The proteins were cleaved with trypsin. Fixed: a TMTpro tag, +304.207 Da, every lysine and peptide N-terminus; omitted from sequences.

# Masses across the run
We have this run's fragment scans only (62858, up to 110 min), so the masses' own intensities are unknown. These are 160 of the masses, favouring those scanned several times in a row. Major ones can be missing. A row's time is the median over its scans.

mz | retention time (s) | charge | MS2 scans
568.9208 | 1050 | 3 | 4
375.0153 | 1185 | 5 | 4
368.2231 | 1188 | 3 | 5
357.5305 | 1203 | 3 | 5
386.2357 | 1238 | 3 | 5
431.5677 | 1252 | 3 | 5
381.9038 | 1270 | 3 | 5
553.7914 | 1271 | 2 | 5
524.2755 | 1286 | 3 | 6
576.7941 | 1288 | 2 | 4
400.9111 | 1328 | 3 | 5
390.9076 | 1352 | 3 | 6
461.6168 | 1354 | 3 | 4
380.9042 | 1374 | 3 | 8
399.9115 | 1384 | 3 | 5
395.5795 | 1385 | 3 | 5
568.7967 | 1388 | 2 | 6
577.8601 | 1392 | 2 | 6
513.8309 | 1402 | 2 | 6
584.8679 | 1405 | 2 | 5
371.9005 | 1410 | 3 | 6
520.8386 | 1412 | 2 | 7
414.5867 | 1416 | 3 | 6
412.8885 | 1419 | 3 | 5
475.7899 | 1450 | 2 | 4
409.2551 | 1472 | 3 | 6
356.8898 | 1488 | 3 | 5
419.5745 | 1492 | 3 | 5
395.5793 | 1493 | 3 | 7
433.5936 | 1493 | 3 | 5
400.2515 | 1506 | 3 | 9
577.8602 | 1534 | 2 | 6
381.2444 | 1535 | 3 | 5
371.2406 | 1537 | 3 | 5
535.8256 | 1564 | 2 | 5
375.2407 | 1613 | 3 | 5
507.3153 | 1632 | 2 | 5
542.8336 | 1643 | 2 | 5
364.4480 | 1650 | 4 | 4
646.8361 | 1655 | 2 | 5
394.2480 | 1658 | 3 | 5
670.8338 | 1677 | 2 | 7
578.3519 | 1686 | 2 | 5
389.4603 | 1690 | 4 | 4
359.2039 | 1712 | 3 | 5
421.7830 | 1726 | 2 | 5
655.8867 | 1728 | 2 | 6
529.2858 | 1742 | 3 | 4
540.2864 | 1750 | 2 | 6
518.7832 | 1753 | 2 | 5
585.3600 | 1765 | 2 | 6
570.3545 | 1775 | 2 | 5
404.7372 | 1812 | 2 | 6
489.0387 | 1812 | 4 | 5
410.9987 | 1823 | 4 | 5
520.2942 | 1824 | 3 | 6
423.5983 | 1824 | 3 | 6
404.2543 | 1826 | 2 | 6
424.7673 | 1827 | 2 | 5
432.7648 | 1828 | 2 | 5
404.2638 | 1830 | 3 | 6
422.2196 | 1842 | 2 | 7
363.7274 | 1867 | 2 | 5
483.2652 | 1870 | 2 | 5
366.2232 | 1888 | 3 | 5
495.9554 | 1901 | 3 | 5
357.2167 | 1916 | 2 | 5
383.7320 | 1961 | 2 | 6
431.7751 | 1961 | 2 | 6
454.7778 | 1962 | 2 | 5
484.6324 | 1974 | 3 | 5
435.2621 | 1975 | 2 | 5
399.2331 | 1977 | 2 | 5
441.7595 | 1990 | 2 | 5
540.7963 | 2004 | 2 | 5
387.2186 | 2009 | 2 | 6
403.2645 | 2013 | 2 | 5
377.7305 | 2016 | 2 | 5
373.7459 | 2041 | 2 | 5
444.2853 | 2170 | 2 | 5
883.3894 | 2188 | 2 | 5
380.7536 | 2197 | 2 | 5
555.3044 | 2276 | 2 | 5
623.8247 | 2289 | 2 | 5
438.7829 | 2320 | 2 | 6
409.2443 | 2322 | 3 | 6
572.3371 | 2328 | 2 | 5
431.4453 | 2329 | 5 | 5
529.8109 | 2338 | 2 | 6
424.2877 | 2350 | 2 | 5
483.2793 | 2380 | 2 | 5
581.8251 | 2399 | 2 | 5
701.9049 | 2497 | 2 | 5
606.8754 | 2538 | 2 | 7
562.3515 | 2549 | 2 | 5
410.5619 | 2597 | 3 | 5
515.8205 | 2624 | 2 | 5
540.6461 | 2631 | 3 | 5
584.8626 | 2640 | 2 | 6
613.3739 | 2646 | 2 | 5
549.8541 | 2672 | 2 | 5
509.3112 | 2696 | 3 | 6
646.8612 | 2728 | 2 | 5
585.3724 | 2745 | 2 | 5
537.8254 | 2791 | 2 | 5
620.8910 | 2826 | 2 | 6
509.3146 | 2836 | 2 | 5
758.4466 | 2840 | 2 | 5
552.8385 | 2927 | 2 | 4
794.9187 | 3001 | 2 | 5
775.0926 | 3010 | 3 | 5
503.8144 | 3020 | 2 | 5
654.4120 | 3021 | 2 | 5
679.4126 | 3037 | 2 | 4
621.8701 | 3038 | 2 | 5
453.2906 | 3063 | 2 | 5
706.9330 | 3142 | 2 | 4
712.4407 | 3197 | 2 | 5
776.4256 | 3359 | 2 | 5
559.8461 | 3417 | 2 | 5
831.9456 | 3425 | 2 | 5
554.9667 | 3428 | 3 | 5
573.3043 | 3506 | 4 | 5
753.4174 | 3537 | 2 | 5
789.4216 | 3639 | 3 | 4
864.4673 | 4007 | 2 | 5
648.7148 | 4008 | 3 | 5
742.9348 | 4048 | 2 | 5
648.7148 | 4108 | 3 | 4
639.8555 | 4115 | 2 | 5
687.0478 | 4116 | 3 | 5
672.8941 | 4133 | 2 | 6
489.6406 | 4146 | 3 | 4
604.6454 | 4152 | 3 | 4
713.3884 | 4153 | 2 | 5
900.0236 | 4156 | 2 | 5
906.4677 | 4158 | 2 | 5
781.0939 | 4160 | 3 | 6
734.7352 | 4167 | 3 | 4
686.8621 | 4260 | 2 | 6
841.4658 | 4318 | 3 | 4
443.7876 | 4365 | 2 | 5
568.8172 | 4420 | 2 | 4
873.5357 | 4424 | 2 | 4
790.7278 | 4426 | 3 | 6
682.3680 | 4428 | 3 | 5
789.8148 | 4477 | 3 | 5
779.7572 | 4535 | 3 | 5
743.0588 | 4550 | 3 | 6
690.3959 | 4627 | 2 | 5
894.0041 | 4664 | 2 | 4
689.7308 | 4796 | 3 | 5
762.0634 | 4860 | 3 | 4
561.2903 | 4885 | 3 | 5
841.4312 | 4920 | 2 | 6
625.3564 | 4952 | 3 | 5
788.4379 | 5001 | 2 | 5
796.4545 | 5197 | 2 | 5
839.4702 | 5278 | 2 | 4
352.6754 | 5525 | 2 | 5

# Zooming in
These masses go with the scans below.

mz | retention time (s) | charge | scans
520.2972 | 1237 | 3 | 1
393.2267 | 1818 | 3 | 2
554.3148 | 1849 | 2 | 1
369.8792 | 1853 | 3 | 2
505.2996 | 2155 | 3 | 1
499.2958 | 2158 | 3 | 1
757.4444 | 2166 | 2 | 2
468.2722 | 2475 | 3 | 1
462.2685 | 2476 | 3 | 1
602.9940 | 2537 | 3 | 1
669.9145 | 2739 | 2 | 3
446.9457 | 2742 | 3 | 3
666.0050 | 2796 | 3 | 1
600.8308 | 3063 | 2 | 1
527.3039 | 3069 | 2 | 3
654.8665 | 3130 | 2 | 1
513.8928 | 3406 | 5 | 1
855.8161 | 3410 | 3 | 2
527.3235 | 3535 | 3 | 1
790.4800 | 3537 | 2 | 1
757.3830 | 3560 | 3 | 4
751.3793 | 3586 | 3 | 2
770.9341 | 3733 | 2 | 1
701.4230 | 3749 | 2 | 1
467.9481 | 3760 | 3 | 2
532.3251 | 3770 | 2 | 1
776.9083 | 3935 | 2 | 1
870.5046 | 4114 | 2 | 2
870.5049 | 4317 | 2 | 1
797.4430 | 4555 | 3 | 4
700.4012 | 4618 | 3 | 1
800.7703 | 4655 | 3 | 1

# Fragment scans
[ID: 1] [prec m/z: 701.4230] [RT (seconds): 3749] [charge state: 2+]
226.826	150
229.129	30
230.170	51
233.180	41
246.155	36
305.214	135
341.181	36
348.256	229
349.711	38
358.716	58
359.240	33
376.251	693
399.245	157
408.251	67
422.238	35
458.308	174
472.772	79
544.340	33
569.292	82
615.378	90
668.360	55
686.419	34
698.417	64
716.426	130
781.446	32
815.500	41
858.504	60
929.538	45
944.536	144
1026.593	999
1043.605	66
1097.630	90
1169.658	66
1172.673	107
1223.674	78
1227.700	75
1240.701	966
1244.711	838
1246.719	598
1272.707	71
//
Assigned peaks: 246.16 [y2], 359.24 [y3], 458.31 [y4], 686.42 [y6], 858.50 [y8], 929.54 [y9], 1026.59 [y10], 376.25 [b1], 544.34 [b3], 615.38 [b4], 716.43 [b5], 815.50 [b6], 944.54 [b7], 1043.61 [b8], 229.13 [y2-NH3], 698.42 [b5-H2O], 348.26 [a1], 341.18 [int. PAAT], 569.29 [int. PAATVE], 305.21 [intact tag]
Candidates: {"APAATVEVLAR": "99%"}

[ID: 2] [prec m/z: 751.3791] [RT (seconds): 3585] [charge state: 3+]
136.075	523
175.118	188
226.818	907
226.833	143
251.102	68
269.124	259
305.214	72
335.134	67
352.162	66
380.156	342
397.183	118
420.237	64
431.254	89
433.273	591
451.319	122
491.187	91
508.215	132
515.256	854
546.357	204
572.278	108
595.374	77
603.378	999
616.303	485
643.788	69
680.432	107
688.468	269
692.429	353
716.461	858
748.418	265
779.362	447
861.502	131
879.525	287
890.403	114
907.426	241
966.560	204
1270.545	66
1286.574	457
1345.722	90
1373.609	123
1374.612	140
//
Assigned peaks: 175.12 [y1], 515.26 [y4], 616.30 [y5], 779.36 [y6], 907.43 [y7], 1286.57 [y11], 643.79 [y11^2], 1373.61 [y12], 433.27 [b1], 546.36 [b2], 603.38 [b3], 716.46 [b4], 879.53 [b5], 966.56 [b6], 890.40 [y7-NH3], 688.47 [a4], 251.10 [int. YS], 380.16 [int. PN[-17.0265]GQ], 508.22 [int. PN[-17.0265]GQQ], 136.08 [Y immonium], 305.21 [intact tag], 1374.61 [y12 M+1]
Candidates: {"QIGIYSPN[-17.0265]GQQYTPQDR": "45%", "QIGIYSPNGQ[-17.0265]QYTPQDR": "25%", "other": "30%"}
The site of the modification is ambiguous.

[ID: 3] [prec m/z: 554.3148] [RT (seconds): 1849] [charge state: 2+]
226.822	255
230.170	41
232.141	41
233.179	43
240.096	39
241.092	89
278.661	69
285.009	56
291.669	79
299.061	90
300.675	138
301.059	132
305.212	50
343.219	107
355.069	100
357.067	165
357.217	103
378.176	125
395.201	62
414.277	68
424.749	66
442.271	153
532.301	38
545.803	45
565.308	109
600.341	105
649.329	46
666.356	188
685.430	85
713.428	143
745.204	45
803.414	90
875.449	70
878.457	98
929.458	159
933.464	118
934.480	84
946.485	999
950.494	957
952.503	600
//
Assigned peaks: 232.14 [y2], 395.20 [y3], 565.31 [y5], 666.36 [y6], 442.27 [b1], 600.34 [b3], 713.43 [b4], 357.22 [b4^2], 378.18 [y3-NH3], 649.33 [y6-NH3], 414.28 [a1], 685.43 [a4], 545.80 [precursor-NH3^2], 305.21 [intact tag]
Candidates: {"HTGLYGR": "99%"}

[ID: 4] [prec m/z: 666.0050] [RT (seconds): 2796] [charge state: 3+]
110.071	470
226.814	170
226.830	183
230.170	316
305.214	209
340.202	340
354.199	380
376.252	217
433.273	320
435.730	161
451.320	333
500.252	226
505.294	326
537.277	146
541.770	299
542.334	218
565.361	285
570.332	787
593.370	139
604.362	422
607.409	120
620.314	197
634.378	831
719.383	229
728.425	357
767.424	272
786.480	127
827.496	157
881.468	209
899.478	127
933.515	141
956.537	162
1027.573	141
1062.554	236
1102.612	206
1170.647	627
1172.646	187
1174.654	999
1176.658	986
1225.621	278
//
Assigned peaks: 537.28 [y5], 433.27 [b1], 570.33 [b2], 354.20 [b3^2], 435.73 [b4^2], 500.25 [b5^2], 620.31 [y6-CH4SO], 719.38 [y7-CH4SO], 933.52 [y9-CH4SO], 1062.55 [y10-CH4SO], 1225.62 [y11-CH4SO], 541.77 [b6-H2O^2], 542.33 [a2], 110.07 [H immonium], 305.21 [intact tag]
Candidates: {"QHHYETIVM[+15.9949]GASFR": "90%"}

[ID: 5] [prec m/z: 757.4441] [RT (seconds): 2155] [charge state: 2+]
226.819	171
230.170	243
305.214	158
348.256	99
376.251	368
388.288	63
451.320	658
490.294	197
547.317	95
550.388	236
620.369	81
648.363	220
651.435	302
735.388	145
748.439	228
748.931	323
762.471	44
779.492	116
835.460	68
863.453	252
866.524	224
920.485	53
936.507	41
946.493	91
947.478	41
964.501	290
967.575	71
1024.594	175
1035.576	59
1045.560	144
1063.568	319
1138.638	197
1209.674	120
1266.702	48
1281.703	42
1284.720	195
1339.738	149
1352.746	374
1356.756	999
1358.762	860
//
Assigned peaks: 451.32 [y1], 550.39 [y2], 651.44 [y3], 779.49 [y4], 866.52 [y5], 967.58 [y6], 1024.59 [y7], 1138.64 [y8], 376.25 [b1], 490.29 [b2], 547.32 [b3], 648.36 [b4], 735.39 [b5], 863.45 [b6], 964.50 [b7], 1063.57 [b8], 762.47 [y4-NH3], 946.49 [b7-H2O], 947.48 [b7-NH3], 1045.56 [b8-H2O], 348.26 [a1], 620.37 [a4], 835.46 [a6], 936.51 [a7], 1035.58 [a8], 748.44 [precursor-H2O^2], 748.93 [precursor-NH3^2], 305.21 [intact tag]
Candidates: {"ANGTSQTVK": "99%"}

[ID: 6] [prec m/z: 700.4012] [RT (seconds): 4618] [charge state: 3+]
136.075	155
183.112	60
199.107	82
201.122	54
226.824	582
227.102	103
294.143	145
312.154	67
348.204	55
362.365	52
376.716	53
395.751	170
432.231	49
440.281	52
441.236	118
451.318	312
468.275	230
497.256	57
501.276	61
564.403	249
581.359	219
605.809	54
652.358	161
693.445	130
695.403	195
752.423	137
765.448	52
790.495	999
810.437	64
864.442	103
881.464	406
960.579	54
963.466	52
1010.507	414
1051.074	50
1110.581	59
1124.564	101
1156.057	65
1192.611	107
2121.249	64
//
Assigned peaks: 451.32 [y1], 564.40 [y2], 693.45 [y3], 790.50 [y4], 395.75 [y4^2], 468.28 [b1], 581.36 [b2], 695.40 [b3], 752.42 [b4], 881.46 [b5], 1010.51 [b6], 864.44 [b5-NH3], 1192.61 [b8-H2O], 440.28 [a1], 183.11 [int. VT-H2O], 199.11 [int. PE-CO], 201.12 [int. VT], 227.10 [int. PE], 136.08 [Y immonium]
Candidates: {"YLNGEEVTVPELK": "99%"}

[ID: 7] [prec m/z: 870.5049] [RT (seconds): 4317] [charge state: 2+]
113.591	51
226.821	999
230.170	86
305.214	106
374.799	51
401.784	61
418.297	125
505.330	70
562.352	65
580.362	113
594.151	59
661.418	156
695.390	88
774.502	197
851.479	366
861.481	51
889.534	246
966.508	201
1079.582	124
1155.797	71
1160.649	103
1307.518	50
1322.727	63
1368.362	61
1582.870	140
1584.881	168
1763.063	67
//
Assigned peaks: 580.36 [y2], 695.39 [y3], 851.48 [y5], 966.51 [y6], 1079.58 [y7], 1322.73 [y10], 418.30 [b1], 505.33 [b2], 562.35 [b3], 661.42 [b4], 774.50 [b5], 889.53 [b6], 1160.65 [b9], 305.21 [intact tag]
Candidates: {"LSGVLN[+0.9840]GVDEK": "99%"}

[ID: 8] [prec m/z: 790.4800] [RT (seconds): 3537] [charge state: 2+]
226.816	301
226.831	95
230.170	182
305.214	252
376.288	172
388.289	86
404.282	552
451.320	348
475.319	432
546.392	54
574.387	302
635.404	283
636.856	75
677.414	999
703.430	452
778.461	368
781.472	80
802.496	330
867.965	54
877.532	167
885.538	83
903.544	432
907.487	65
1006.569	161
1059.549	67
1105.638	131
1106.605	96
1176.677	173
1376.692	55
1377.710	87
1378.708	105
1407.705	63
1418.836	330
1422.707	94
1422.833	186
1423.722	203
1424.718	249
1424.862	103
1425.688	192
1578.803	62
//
Assigned peaks: 451.32 [y1], 677.41 [y3], 778.46 [y4], 877.53 [y5], 1006.57 [y6], 1105.64 [y7], 1176.68 [y8], 404.28 [b1], 475.32 [b2], 574.39 [b3], 703.43 [b4], 802.50 [b5], 903.54 [b6], 885.54 [b6-H2O], 376.29 [a1], 546.39 [a3], 781.47 [precursor-H2O^2], 305.21 [intact tag]
Candidates: {"VAVEVTPEK": "99%"}

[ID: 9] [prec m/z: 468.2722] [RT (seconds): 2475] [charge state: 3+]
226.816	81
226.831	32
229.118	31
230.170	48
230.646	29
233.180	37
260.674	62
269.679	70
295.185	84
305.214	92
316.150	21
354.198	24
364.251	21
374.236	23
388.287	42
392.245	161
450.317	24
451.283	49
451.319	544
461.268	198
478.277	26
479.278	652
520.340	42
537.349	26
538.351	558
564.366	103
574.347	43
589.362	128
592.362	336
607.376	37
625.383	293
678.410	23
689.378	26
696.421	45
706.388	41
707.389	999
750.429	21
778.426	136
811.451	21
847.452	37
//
Assigned peaks: 451.32 [y1], 538.35 [y2], 269.68 [y2^2], 625.38 [y3], 696.42 [y4], 811.45 [y5], 392.25 [b1], 479.28 [b2], 592.36 [b3], 707.39 [b4], 778.43 [b5], 520.34 [y2-H2O], 260.67 [y2-H2O^2], 607.38 [y3-H2O], 678.41 [y4-H2O], 461.27 [b2-H2O], 574.35 [b3-H2O], 689.38 [b4-H2O], 847.45 [b6-H2O], 364.25 [a1], 451.28 [a2], 564.37 [a3], 750.43 [a5], 229.12 [int. LD], 316.15 [int. SLD], 305.21 [intact tag]
Candidates: {"SSLDASSK": "99%"}

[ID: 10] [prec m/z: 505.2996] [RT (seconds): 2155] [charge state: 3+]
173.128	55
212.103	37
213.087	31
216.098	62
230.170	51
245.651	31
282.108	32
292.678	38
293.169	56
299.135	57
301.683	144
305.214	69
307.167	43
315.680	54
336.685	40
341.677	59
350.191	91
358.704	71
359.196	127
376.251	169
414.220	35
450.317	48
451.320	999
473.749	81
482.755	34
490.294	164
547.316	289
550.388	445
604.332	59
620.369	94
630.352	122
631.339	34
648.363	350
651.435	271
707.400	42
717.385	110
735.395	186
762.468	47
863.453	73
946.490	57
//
Same neutral mass as scan 5, at another charge and at about the same time. Shared peaks include that scan's b2, b3, b4, b5, b6, y1, y2 and y3.
Assigned peaks: 451.32 [y1], 550.39 [y2], 651.44 [y3], 376.25 [b1], 490.29 [b2], 547.32 [b3], 648.36 [b4], 735.40 [b5], 863.45 [b6], 762.47 [y4-NH3], 630.35 [b4-H2O], 631.34 [b4-NH3], 717.39 [b5-H2O], 946.49 [b7-H2O], 620.37 [a4], 707.40 [a5], 216.10 [int. SQ], 305.21 [intact tag]
Candidates: {"ANGTSQTVK": "99%"}

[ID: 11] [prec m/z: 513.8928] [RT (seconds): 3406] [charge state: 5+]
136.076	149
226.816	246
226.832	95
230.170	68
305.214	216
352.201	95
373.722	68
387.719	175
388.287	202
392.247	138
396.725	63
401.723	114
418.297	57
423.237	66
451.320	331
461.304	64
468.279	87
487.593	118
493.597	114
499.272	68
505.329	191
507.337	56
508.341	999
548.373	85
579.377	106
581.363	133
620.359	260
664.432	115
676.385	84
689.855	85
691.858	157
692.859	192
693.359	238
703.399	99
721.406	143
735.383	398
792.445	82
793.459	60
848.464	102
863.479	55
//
Assigned peaks: 451.32 [y1], 508.34 [y2], 664.43 [y4], 392.25 [b1], 505.33 [b2], 620.36 [b3], 721.41 [b4], 792.45 [b5], 863.48 [b6], 703.40 [b4-H2O], 136.08 [Y immonium], 305.21 [intact tag]
Candidates: {"SIDTAAAYKNEEGVGK": "99%"}

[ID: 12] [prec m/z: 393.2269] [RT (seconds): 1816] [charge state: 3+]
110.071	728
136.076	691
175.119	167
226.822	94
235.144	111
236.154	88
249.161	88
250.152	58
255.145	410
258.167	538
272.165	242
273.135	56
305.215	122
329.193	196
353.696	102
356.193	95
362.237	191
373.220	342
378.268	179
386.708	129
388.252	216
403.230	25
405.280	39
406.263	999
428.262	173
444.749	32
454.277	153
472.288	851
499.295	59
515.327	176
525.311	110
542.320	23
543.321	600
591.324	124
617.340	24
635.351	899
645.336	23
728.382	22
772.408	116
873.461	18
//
Assigned peaks: 175.12 [y1], 373.22 [y3], 472.29 [y4], 635.35 [y5], 772.41 [y6], 386.71 [y6^2], 406.26 [b1], 543.32 [b2], 272.17 [b2^2], 353.70 [b3^2], 403.23 [b4^2], 255.15 [y2-NH3], 356.19 [y3-NH3], 454.28 [y4-H2O], 617.34 [y5-H2O], 525.31 [b2-H2O], 444.75 [b5-H2O^2], 378.27 [a1], 515.33 [a2], 110.07 [H immonium], 136.08 [Y immonium], 305.22 [intact tag]
Candidates: {"THYVTPR": "99%"}

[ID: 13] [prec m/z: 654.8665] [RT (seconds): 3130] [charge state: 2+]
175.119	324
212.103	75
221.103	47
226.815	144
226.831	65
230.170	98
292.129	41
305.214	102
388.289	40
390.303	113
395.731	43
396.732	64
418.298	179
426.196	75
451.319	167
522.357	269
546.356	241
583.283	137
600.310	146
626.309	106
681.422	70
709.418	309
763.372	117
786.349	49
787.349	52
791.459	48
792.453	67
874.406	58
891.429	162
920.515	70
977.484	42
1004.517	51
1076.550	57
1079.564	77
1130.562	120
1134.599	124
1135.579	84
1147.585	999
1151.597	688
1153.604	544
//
Assigned peaks: 175.12 [y1], 600.31 [y5], 763.37 [y6], 891.43 [y7], 418.30 [b1], 546.36 [b2], 709.42 [b3], 920.52 [b5], 1134.60 [b7], 583.28 [y5-NH3], 874.41 [y7-NH3], 390.30 [a1], 681.42 [a3], 426.20 [int. PNVD], 305.21 [intact tag]
Candidates: {"IQYPNVDR": "99%"}

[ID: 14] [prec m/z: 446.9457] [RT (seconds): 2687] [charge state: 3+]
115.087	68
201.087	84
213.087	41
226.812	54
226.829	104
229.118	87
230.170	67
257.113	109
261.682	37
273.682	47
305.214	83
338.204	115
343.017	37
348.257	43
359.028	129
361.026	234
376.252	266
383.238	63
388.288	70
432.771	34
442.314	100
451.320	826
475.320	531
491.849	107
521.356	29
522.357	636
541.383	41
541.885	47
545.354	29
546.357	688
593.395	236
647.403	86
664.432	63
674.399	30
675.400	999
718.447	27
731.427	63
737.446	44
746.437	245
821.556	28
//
Assigned peaks: 451.32 [y1], 522.36 [y2], 261.68 [y2^2], 593.40 [y3], 664.43 [y4], 376.25 [b1], 475.32 [b2], 546.36 [b3], 675.40 [b4], 746.44 [b5], 647.40 [y4-NH3], 348.26 [a1], 718.45 [a5], 201.09 [int. AE], 305.21 [intact tag]
Candidates: {"AVAEAAAK": "99%"}

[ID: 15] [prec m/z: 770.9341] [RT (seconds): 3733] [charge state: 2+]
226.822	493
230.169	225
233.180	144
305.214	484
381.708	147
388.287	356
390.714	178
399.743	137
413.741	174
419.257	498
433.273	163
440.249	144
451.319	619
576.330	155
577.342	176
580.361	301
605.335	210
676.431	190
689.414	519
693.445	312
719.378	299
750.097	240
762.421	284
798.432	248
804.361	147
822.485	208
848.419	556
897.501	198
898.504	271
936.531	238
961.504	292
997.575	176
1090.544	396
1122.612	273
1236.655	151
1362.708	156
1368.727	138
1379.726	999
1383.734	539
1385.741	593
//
Assigned peaks: 451.32 [y1], 580.36 [y2], 693.45 [y3], 822.49 [y4], 936.53 [y5], 1122.61 [y6], 419.26 [b1], 605.34 [b2], 719.38 [b3], 848.42 [b4], 961.50 [b5], 1090.54 [b6], 577.34 [a2], 762.42 [precursor-NH3^2], 305.21 [intact tag]
Candidates: {"NWNELEK": "99%"}

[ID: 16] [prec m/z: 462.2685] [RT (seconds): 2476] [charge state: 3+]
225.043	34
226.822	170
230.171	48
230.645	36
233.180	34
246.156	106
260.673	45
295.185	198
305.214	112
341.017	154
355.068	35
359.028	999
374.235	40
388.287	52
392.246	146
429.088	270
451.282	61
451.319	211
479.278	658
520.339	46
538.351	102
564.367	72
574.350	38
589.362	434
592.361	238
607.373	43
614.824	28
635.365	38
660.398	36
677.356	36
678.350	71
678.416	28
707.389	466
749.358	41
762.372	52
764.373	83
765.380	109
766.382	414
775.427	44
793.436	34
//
Against scan 9, the neutral mass is about 18.01 Da lighter. The peaks in common include scan 9's b1, b2, b3, b4, y1 and y2. Moved by the same mass: scan 9's y3 to 607.37, y4 to 678.42, y5 to 793.44.
Assigned peaks: 451.32 [y1], 538.35 [y2], 607.37 [y3], 678.42 [y4], 793.44 [y5], 392.25 [b1], 479.28 [b2], 592.36 [b3], 707.39 [b4], 520.34 [y2-H2O], 260.67 [y2-H2O^2], 589.36 [y3-H2O], 295.19 [y3-H2O^2], 660.40 [y4-H2O], 775.43 [y5-H2O], 574.35 [b3-H2O], 451.28 [a2], 564.37 [a3], 305.21 [intact tag]
Candidates: {"SSLDAS[-18.0106]SK": "65%", "SSLDASS[-18.0106]K": "25%"}
The site of the modification is ambiguous.

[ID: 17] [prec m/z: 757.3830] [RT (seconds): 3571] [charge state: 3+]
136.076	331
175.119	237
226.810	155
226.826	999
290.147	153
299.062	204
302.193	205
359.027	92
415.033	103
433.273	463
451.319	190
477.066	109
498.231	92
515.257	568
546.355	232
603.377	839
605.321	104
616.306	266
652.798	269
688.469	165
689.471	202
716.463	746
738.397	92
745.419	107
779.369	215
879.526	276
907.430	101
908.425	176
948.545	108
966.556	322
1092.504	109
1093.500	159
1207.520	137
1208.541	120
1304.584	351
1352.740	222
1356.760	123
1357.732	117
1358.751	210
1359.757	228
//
Assigned peaks: 175.12 [y1], 290.15 [y2], 515.26 [y4], 616.31 [y5], 779.37 [y6], 907.43 [y7], 1092.50 [y9], 1207.52 [y10], 1304.58 [y11], 652.80 [y11^2], 433.27 [b1], 546.36 [b2], 603.38 [b3], 716.46 [b4], 879.53 [b5], 966.56 [b6], 498.23 [y4-NH3], 948.55 [b6-H2O], 688.47 [a4], 136.08 [Y immonium]
Candidates: {"QIGIYSPN[+0.9840]GQQYTPQDR": "90%", "QIGIYSPNGQ[+0.9840]QYTPQDR": "5%"}
The site of the modification is ambiguous.

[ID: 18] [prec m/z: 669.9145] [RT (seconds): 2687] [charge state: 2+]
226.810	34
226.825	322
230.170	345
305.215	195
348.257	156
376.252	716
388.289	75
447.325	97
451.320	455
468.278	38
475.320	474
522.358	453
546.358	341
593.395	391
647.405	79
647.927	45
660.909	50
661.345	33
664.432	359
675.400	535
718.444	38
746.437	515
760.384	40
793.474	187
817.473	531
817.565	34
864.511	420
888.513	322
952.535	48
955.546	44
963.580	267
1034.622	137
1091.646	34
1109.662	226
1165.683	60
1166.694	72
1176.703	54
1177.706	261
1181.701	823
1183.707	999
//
Same neutral mass as scan 14, in a different charge state and at about the same time. Recurring here: scan 14's b2, b3, b4, b5, y1, y2, y3 and y4.
Assigned peaks: 451.32 [y1], 522.36 [y2], 593.40 [y3], 664.43 [y4], 793.47 [y5], 864.51 [y6], 963.58 [y7], 376.25 [b1], 475.32 [b2], 546.36 [b3], 675.40 [b4], 746.44 [b5], 817.47 [b6], 888.51 [b7], 647.41 [y4-NH3], 348.26 [a1], 447.33 [a2], 718.44 [a5], 660.91 [precursor-H2O^2], 305.22 [intact tag]
Candidates: {"AVAEAAAK": "99%"}

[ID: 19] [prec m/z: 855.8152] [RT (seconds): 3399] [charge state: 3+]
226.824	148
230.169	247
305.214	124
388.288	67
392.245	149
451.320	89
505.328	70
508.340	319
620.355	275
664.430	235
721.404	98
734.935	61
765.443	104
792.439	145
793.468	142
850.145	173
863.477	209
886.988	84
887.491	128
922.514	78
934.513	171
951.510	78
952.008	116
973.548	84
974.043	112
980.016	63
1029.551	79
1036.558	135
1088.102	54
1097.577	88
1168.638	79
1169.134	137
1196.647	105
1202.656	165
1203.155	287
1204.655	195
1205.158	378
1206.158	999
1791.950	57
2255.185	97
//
Same neutral mass as scan 11, at another charge and at about the same time. The peaks in common include scan 11's b2, b3, b4, b5, b6, y1, y2 and y4.
Assigned peaks: 451.32 [y1], 508.34 [y2], 664.43 [y4], 793.47 [y5], 922.51 [y6], 1036.56 [y7], 734.94 [y8^2], 973.55 [y13^2], 392.25 [b1], 505.33 [b2], 620.36 [b3], 721.40 [b4], 792.44 [b5], 863.48 [b6], 934.51 [b7], 1097.58 [b8], 765.44 [b9^2], 886.99 [b11^2], 951.51 [b12^2], 980.02 [b13^2], 1029.55 [b14^2], 850.15 [precursor-NH3^3], 305.21 [intact tag], 887.49 [b11^2 M+1], 952.01 [b12^2 M+1], 974.04 [y13^2 M+1]
Candidates: {"SIDTAAAYKNEEGVGK": "99%"}

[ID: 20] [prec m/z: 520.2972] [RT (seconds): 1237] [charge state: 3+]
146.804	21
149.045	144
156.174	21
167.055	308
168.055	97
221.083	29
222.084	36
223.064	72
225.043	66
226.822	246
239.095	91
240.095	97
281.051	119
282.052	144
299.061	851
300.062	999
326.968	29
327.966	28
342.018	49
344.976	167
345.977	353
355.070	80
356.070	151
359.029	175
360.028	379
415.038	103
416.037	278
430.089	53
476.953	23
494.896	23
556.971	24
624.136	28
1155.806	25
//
Assigned peaks: nothing assigned
Candidates: no reliable match

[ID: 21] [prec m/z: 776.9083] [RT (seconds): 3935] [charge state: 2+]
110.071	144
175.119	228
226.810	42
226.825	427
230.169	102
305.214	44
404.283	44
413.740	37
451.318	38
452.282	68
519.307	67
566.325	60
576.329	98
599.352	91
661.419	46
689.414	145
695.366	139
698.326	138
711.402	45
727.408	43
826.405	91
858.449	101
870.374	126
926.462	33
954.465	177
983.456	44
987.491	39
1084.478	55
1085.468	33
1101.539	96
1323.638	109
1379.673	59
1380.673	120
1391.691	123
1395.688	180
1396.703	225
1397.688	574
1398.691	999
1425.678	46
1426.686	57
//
Assigned peaks: 175.12 [y1], 599.35 [y5], 727.41 [y6], 858.45 [y7], 987.49 [y8], 1101.54 [y9], 452.28 [b1], 566.33 [b2], 695.37 [b3], 826.41 [b4], 954.47 [b5], 305.21 [intact tag]
Candidates: {"FNEMQPIVDR": "99%"}

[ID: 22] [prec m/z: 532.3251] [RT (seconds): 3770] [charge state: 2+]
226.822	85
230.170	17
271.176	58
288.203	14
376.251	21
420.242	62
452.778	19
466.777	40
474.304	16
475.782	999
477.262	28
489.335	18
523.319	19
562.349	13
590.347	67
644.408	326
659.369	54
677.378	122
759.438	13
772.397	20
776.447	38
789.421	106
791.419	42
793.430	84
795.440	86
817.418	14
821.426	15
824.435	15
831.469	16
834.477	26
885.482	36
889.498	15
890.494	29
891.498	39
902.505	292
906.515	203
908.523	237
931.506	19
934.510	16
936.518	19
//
Assigned peaks: 288.20 [y2], 474.30 [y4], 644.41 [y6], 420.24 [b1], 477.26 [b2], 590.35 [b3], 677.38 [b4], 776.45 [b5], 466.78 [b6^2], 271.18 [y2-NH3], 659.37 [b4-H2O], 562.35 [a3], 523.32 [precursor-H2O^2]
Candidates: {"DGLSVRI": "99%"}

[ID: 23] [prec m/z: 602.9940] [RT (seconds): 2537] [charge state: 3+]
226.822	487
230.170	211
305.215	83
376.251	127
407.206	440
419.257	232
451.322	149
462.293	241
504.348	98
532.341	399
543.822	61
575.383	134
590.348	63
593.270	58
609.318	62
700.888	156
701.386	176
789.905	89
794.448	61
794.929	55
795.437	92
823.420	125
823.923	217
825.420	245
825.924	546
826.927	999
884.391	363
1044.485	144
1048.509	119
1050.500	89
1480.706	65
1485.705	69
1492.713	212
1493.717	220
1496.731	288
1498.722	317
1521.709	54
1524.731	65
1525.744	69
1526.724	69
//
Assigned peaks: 407.21 [y3], 593.27 [y5], 884.39 [y7], 376.25 [b1], 462.29 [b3^2], 543.82 [b4^2], 700.89 [b7^2], 305.22 [intact tag], 701.39 [b7^2 M+1]
Candidates: {"AKDYQADMTR": "99%"}

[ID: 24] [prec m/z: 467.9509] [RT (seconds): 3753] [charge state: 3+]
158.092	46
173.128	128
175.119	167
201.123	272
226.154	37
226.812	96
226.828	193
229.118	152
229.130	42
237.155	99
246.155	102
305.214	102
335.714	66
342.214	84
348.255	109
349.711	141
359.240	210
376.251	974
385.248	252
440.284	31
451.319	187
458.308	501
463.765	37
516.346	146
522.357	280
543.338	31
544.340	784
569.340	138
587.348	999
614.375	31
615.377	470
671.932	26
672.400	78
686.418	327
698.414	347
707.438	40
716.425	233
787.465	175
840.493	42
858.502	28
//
Same neutral mass as scan 1, in a different charge state and at about the same time. The peaks in common include scan 1's b3, b4, b5, y2, y3, y4, y6 and y8.
Assigned peaks: 175.12 [y1], 246.16 [y2], 359.24 [y3], 458.31 [y4], 587.35 [y5], 686.42 [y6], 787.47 [y7], 858.50 [y8], 376.25 [b1], 544.34 [b3], 615.38 [b4], 716.43 [b5], 158.09 [y1-NH3], 229.13 [y2-NH3], 342.21 [y3-NH3], 569.34 [y5-H2O], 840.49 [y8-H2O], 698.41 [b5-H2O], 348.26 [a1], 516.35 [a3], 173.13 [int. TV-CO], 201.12 [int. TV], 229.12 [int. VE], 305.21 [intact tag]
Candidates: {"APAATVEVLAR": "99%"}

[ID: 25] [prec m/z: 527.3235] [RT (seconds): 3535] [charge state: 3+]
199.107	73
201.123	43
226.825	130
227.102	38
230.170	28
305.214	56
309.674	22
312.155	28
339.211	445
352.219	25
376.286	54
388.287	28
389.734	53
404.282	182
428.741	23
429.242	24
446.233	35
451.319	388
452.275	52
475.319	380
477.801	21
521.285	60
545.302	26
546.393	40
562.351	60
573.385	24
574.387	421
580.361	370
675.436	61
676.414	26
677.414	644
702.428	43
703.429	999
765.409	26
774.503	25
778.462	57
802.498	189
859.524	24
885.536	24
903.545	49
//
The same neutral mass as scan 8, in a different charge state and at about the same time. The peaks in common include scan 8's b2, b3, b4, b5, b6, y1, y3 and y4.
Assigned peaks: 451.32 [y1], 580.36 [y2], 677.41 [y3], 339.21 [y3^2], 778.46 [y4], 389.73 [y4^2], 404.28 [b1], 475.32 [b2], 574.39 [b3], 703.43 [b4], 802.50 [b5], 903.55 [b6], 562.35 [y2-H2O], 859.52 [y5-H2O], 885.54 [b6-H2O], 376.29 [a1], 546.39 [a3], 675.44 [a4], 774.50 [a5], 199.11 [int. TP], 201.12 [int. VT], 227.10 [int. PE], 305.21 [intact tag]
Candidates: {"VAVEVTPEK": "99%"}

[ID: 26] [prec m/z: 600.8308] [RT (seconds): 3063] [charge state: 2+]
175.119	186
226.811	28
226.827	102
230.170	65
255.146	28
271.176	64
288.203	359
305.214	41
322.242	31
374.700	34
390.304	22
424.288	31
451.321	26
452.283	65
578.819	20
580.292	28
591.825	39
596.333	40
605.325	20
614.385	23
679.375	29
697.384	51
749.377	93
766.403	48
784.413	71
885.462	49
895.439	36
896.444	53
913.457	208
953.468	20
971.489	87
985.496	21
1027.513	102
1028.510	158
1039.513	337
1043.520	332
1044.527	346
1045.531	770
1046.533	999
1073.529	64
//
Assigned peaks: 175.12 [y1], 288.20 [y2], 605.33 [y5], 749.38 [y7], 452.28 [b1], 596.33 [b3], 697.38 [b4], 784.41 [b5], 913.46 [b6], 271.18 [y2-NH3], 679.38 [b4-H2O], 766.40 [b5-H2O], 895.44 [b6-H2O], 424.29 [a1], 885.46 [a6], 591.83 [precursor-H2O^2], 305.21 [intact tag]
Candidates: {"FGSTSELR": "99%"}

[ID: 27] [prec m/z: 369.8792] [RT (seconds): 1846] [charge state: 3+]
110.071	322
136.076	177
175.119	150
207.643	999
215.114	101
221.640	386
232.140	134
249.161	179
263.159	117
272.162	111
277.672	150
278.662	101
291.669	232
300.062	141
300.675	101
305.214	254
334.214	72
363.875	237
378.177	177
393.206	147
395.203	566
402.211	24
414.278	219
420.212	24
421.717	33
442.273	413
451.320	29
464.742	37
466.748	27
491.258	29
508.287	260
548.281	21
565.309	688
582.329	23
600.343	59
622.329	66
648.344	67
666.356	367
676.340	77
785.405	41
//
Same neutral mass as scan 3, at another charge and at about the same time. Shared peaks include scan 3's b1, b3, y2, y3, y5 and y6.
Assigned peaks: 175.12 [y1], 232.14 [y2], 395.20 [y3], 508.29 [y4], 565.31 [y5], 666.36 [y6], 442.27 [b1], 221.64 [b1^2], 272.16 [b2^2], 600.34 [b3], 300.68 [b3^2], 215.11 [y2-NH3], 378.18 [y3-NH3], 491.26 [y4-NH3], 548.28 [y5-NH3], 648.34 [y6-H2O], 263.16 [b2-H2O^2], 582.33 [b3-H2O], 291.67 [b3-H2O^2], 414.28 [a1], 363.88 [precursor-H2O^3], 110.07 [H immonium], 136.08 [Y immonium], 305.21 [intact tag]
Candidates: {"HTGLYGR": "99%"}

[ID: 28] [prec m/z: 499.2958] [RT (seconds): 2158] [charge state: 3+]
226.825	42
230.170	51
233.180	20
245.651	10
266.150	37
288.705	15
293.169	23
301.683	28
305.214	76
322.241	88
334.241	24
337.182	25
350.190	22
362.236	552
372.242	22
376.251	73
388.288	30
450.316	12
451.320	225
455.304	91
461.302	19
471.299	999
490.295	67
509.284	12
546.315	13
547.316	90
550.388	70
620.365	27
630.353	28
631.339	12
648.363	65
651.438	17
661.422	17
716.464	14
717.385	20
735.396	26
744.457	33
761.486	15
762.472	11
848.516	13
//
Compared with scan 5, the neutral mass is about 18.01 Da lighter. Recurring here: that scan's b1, b2, b3, b4, b5, y1 and y2. Shifted by that mass: scan 5's y4 to 761.49, y5 to 848.52.
Assigned peaks: 451.32 [y1], 550.39 [y2], 761.49 [y4], 848.52 [y5], 376.25 [b1], 490.30 [b2], 547.32 [b3], 648.36 [b4], 735.40 [b5], 744.46 [y4-NH3], 372.24 [y4-H2O^2], 630.35 [b4-H2O], 631.34 [b4-NH3], 717.39 [b5-H2O], 620.37 [a4], 305.21 [intact tag]
Candidates: {"ANGTSQT[-18.0106]VK": "50%", "ANGTS[-18.0106]QTVK": "15%", "other": "35%"}
The site of the modification is ambiguous.

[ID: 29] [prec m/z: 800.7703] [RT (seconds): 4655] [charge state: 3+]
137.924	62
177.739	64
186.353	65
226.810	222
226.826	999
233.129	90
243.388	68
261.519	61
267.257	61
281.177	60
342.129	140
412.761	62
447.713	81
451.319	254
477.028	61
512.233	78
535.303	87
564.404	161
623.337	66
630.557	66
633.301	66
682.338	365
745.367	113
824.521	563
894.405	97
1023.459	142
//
Assigned peaks: 451.32 [y1], 564.40 [y2], 824.52 [y4], 412.76 [y4^2], 535.30 [b2], 682.34 [b3], 1023.46 [b6], 342.13 [int. PDE]
Candidates: {"TEM[+15.9949]PDELAQQIPYIK": "99%"}

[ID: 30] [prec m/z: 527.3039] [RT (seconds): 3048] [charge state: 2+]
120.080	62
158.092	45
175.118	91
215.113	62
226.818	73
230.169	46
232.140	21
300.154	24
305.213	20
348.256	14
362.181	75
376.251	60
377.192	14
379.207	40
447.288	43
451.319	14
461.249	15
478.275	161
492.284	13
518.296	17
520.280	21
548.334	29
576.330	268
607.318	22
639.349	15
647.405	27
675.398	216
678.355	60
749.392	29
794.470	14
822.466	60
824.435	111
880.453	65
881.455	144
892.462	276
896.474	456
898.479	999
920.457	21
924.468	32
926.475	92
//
Assigned peaks: 175.12 [y1], 232.14 [y2], 379.21 [y3], 478.28 [y4], 607.32 [y5], 678.36 [y6], 376.25 [b1], 447.29 [b2], 576.33 [b3], 675.40 [b4], 822.47 [b5], 158.09 [y1-NH3], 215.11 [y2-NH3], 362.18 [y3-NH3], 461.25 [y4-NH3], 348.26 [a1], 548.33 [a3], 647.41 [a4], 794.47 [a5], 518.30 [precursor-H2O^2], 300.15 [int. AEV], 120.08 [F immonium], 305.21 [intact tag]
Candidates: {"AAEVFGR": "99%"}

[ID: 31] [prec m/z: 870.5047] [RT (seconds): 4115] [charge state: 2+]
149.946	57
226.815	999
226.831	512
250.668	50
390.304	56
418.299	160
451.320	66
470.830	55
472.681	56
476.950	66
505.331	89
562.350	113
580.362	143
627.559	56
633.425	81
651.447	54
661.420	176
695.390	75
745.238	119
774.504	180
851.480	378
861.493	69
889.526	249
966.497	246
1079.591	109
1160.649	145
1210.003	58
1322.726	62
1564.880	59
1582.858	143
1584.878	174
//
Same precursor as scan 7, but 3 min earlier. Shared peaks include scan 7's b4, b5, b6, b9, y2, y3, y5 and y7.
Assigned peaks: 451.32 [y1], 580.36 [y2], 695.39 [y3], 851.48 [y5], 1079.59 [y7], 418.30 [b1], 505.33 [b2], 562.35 [b3], 661.42 [b4], 774.50 [b5], 889.53 [b6], 1160.65 [b9], 390.30 [a1], 633.43 [a4], 861.49 [precursor-H2O^2]
Candidates: {"LSGVLN[+0.9840]GVDEK": "99%"}

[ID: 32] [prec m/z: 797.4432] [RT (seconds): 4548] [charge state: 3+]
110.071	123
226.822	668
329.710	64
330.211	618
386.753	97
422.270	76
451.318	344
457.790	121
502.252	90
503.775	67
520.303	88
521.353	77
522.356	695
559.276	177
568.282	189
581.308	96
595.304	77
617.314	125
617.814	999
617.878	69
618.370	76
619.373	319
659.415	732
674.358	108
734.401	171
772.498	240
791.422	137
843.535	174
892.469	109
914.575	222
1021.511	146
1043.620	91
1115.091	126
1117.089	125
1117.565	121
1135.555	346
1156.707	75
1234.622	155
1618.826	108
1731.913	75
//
Assigned peaks: 451.32 [y1], 522.36 [y2], 659.42 [y3], 330.21 [y3^2], 772.50 [y4], 386.75 [y4^2], 843.54 [y5], 422.27 [y5^2], 914.58 [y6], 457.79 [y6^2], 1043.62 [y7], 1156.71 [y8], 520.30 [b2], 619.37 [b3], 734.40 [b4], 791.42 [b5], 892.47 [b6], 1021.51 [b7], 1135.56 [b8], 1234.62 [b9], 1618.83 [b13], 1731.91 [b14], 110.07 [H immonium]
Candidates: {"TNVN[+0.9840]GTENVLEAAIHAK": "99%"}

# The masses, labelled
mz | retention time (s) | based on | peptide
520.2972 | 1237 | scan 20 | unlabelled
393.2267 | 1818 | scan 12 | THYVTPR
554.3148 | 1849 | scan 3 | HTGLYGR
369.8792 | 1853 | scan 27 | HTGLYGR
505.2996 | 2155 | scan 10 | ANGTSQTVK
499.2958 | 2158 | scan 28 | ANGTSQT[-18.0106]VK (uncertain)
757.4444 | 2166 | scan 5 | ANGTSQTVK
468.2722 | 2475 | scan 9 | SSLDASSK
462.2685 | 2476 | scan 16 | SSLDAS[-18.0106]SK (site uncertain)
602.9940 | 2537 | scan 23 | AKDYQADMTR
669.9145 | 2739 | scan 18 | AVAEAAAK
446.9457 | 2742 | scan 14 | AVAEAAAK
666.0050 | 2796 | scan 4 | QHHYETIVM[+15.9949]GASFR
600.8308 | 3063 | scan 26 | FGSTSELR
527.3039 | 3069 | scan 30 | AAEVFGR
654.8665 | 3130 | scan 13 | IQYPNVDR
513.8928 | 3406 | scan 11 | SIDTAAAYKNEEGVGK
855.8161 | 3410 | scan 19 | SIDTAAAYKNEEGVGK
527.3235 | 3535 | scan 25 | VAVEVTPEK
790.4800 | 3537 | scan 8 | VAVEVTPEK
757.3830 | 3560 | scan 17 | QIGIYSPN[+0.9840]GQQYTPQDR (site uncertain)
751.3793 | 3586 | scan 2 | QIGIYSPN[-17.0265]GQQYTPQDR (only a guess)
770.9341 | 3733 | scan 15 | NWNELEK
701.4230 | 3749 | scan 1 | APAATVEVLAR
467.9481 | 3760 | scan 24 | APAATVEVLAR
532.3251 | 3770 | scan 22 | DGLSVRI
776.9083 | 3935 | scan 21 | FNEMQPIVDR
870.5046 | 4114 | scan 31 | LSGVLN[+0.9840]GVDEK
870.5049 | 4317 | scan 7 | LSGVLN[+0.9840]GVDEK
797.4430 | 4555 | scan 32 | TNVN[+0.9840]GTENVLEAAIHAK
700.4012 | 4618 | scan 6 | YLNGEEVTVPELK
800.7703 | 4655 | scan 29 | TEM[+15.9949]PDELAQQIPYIK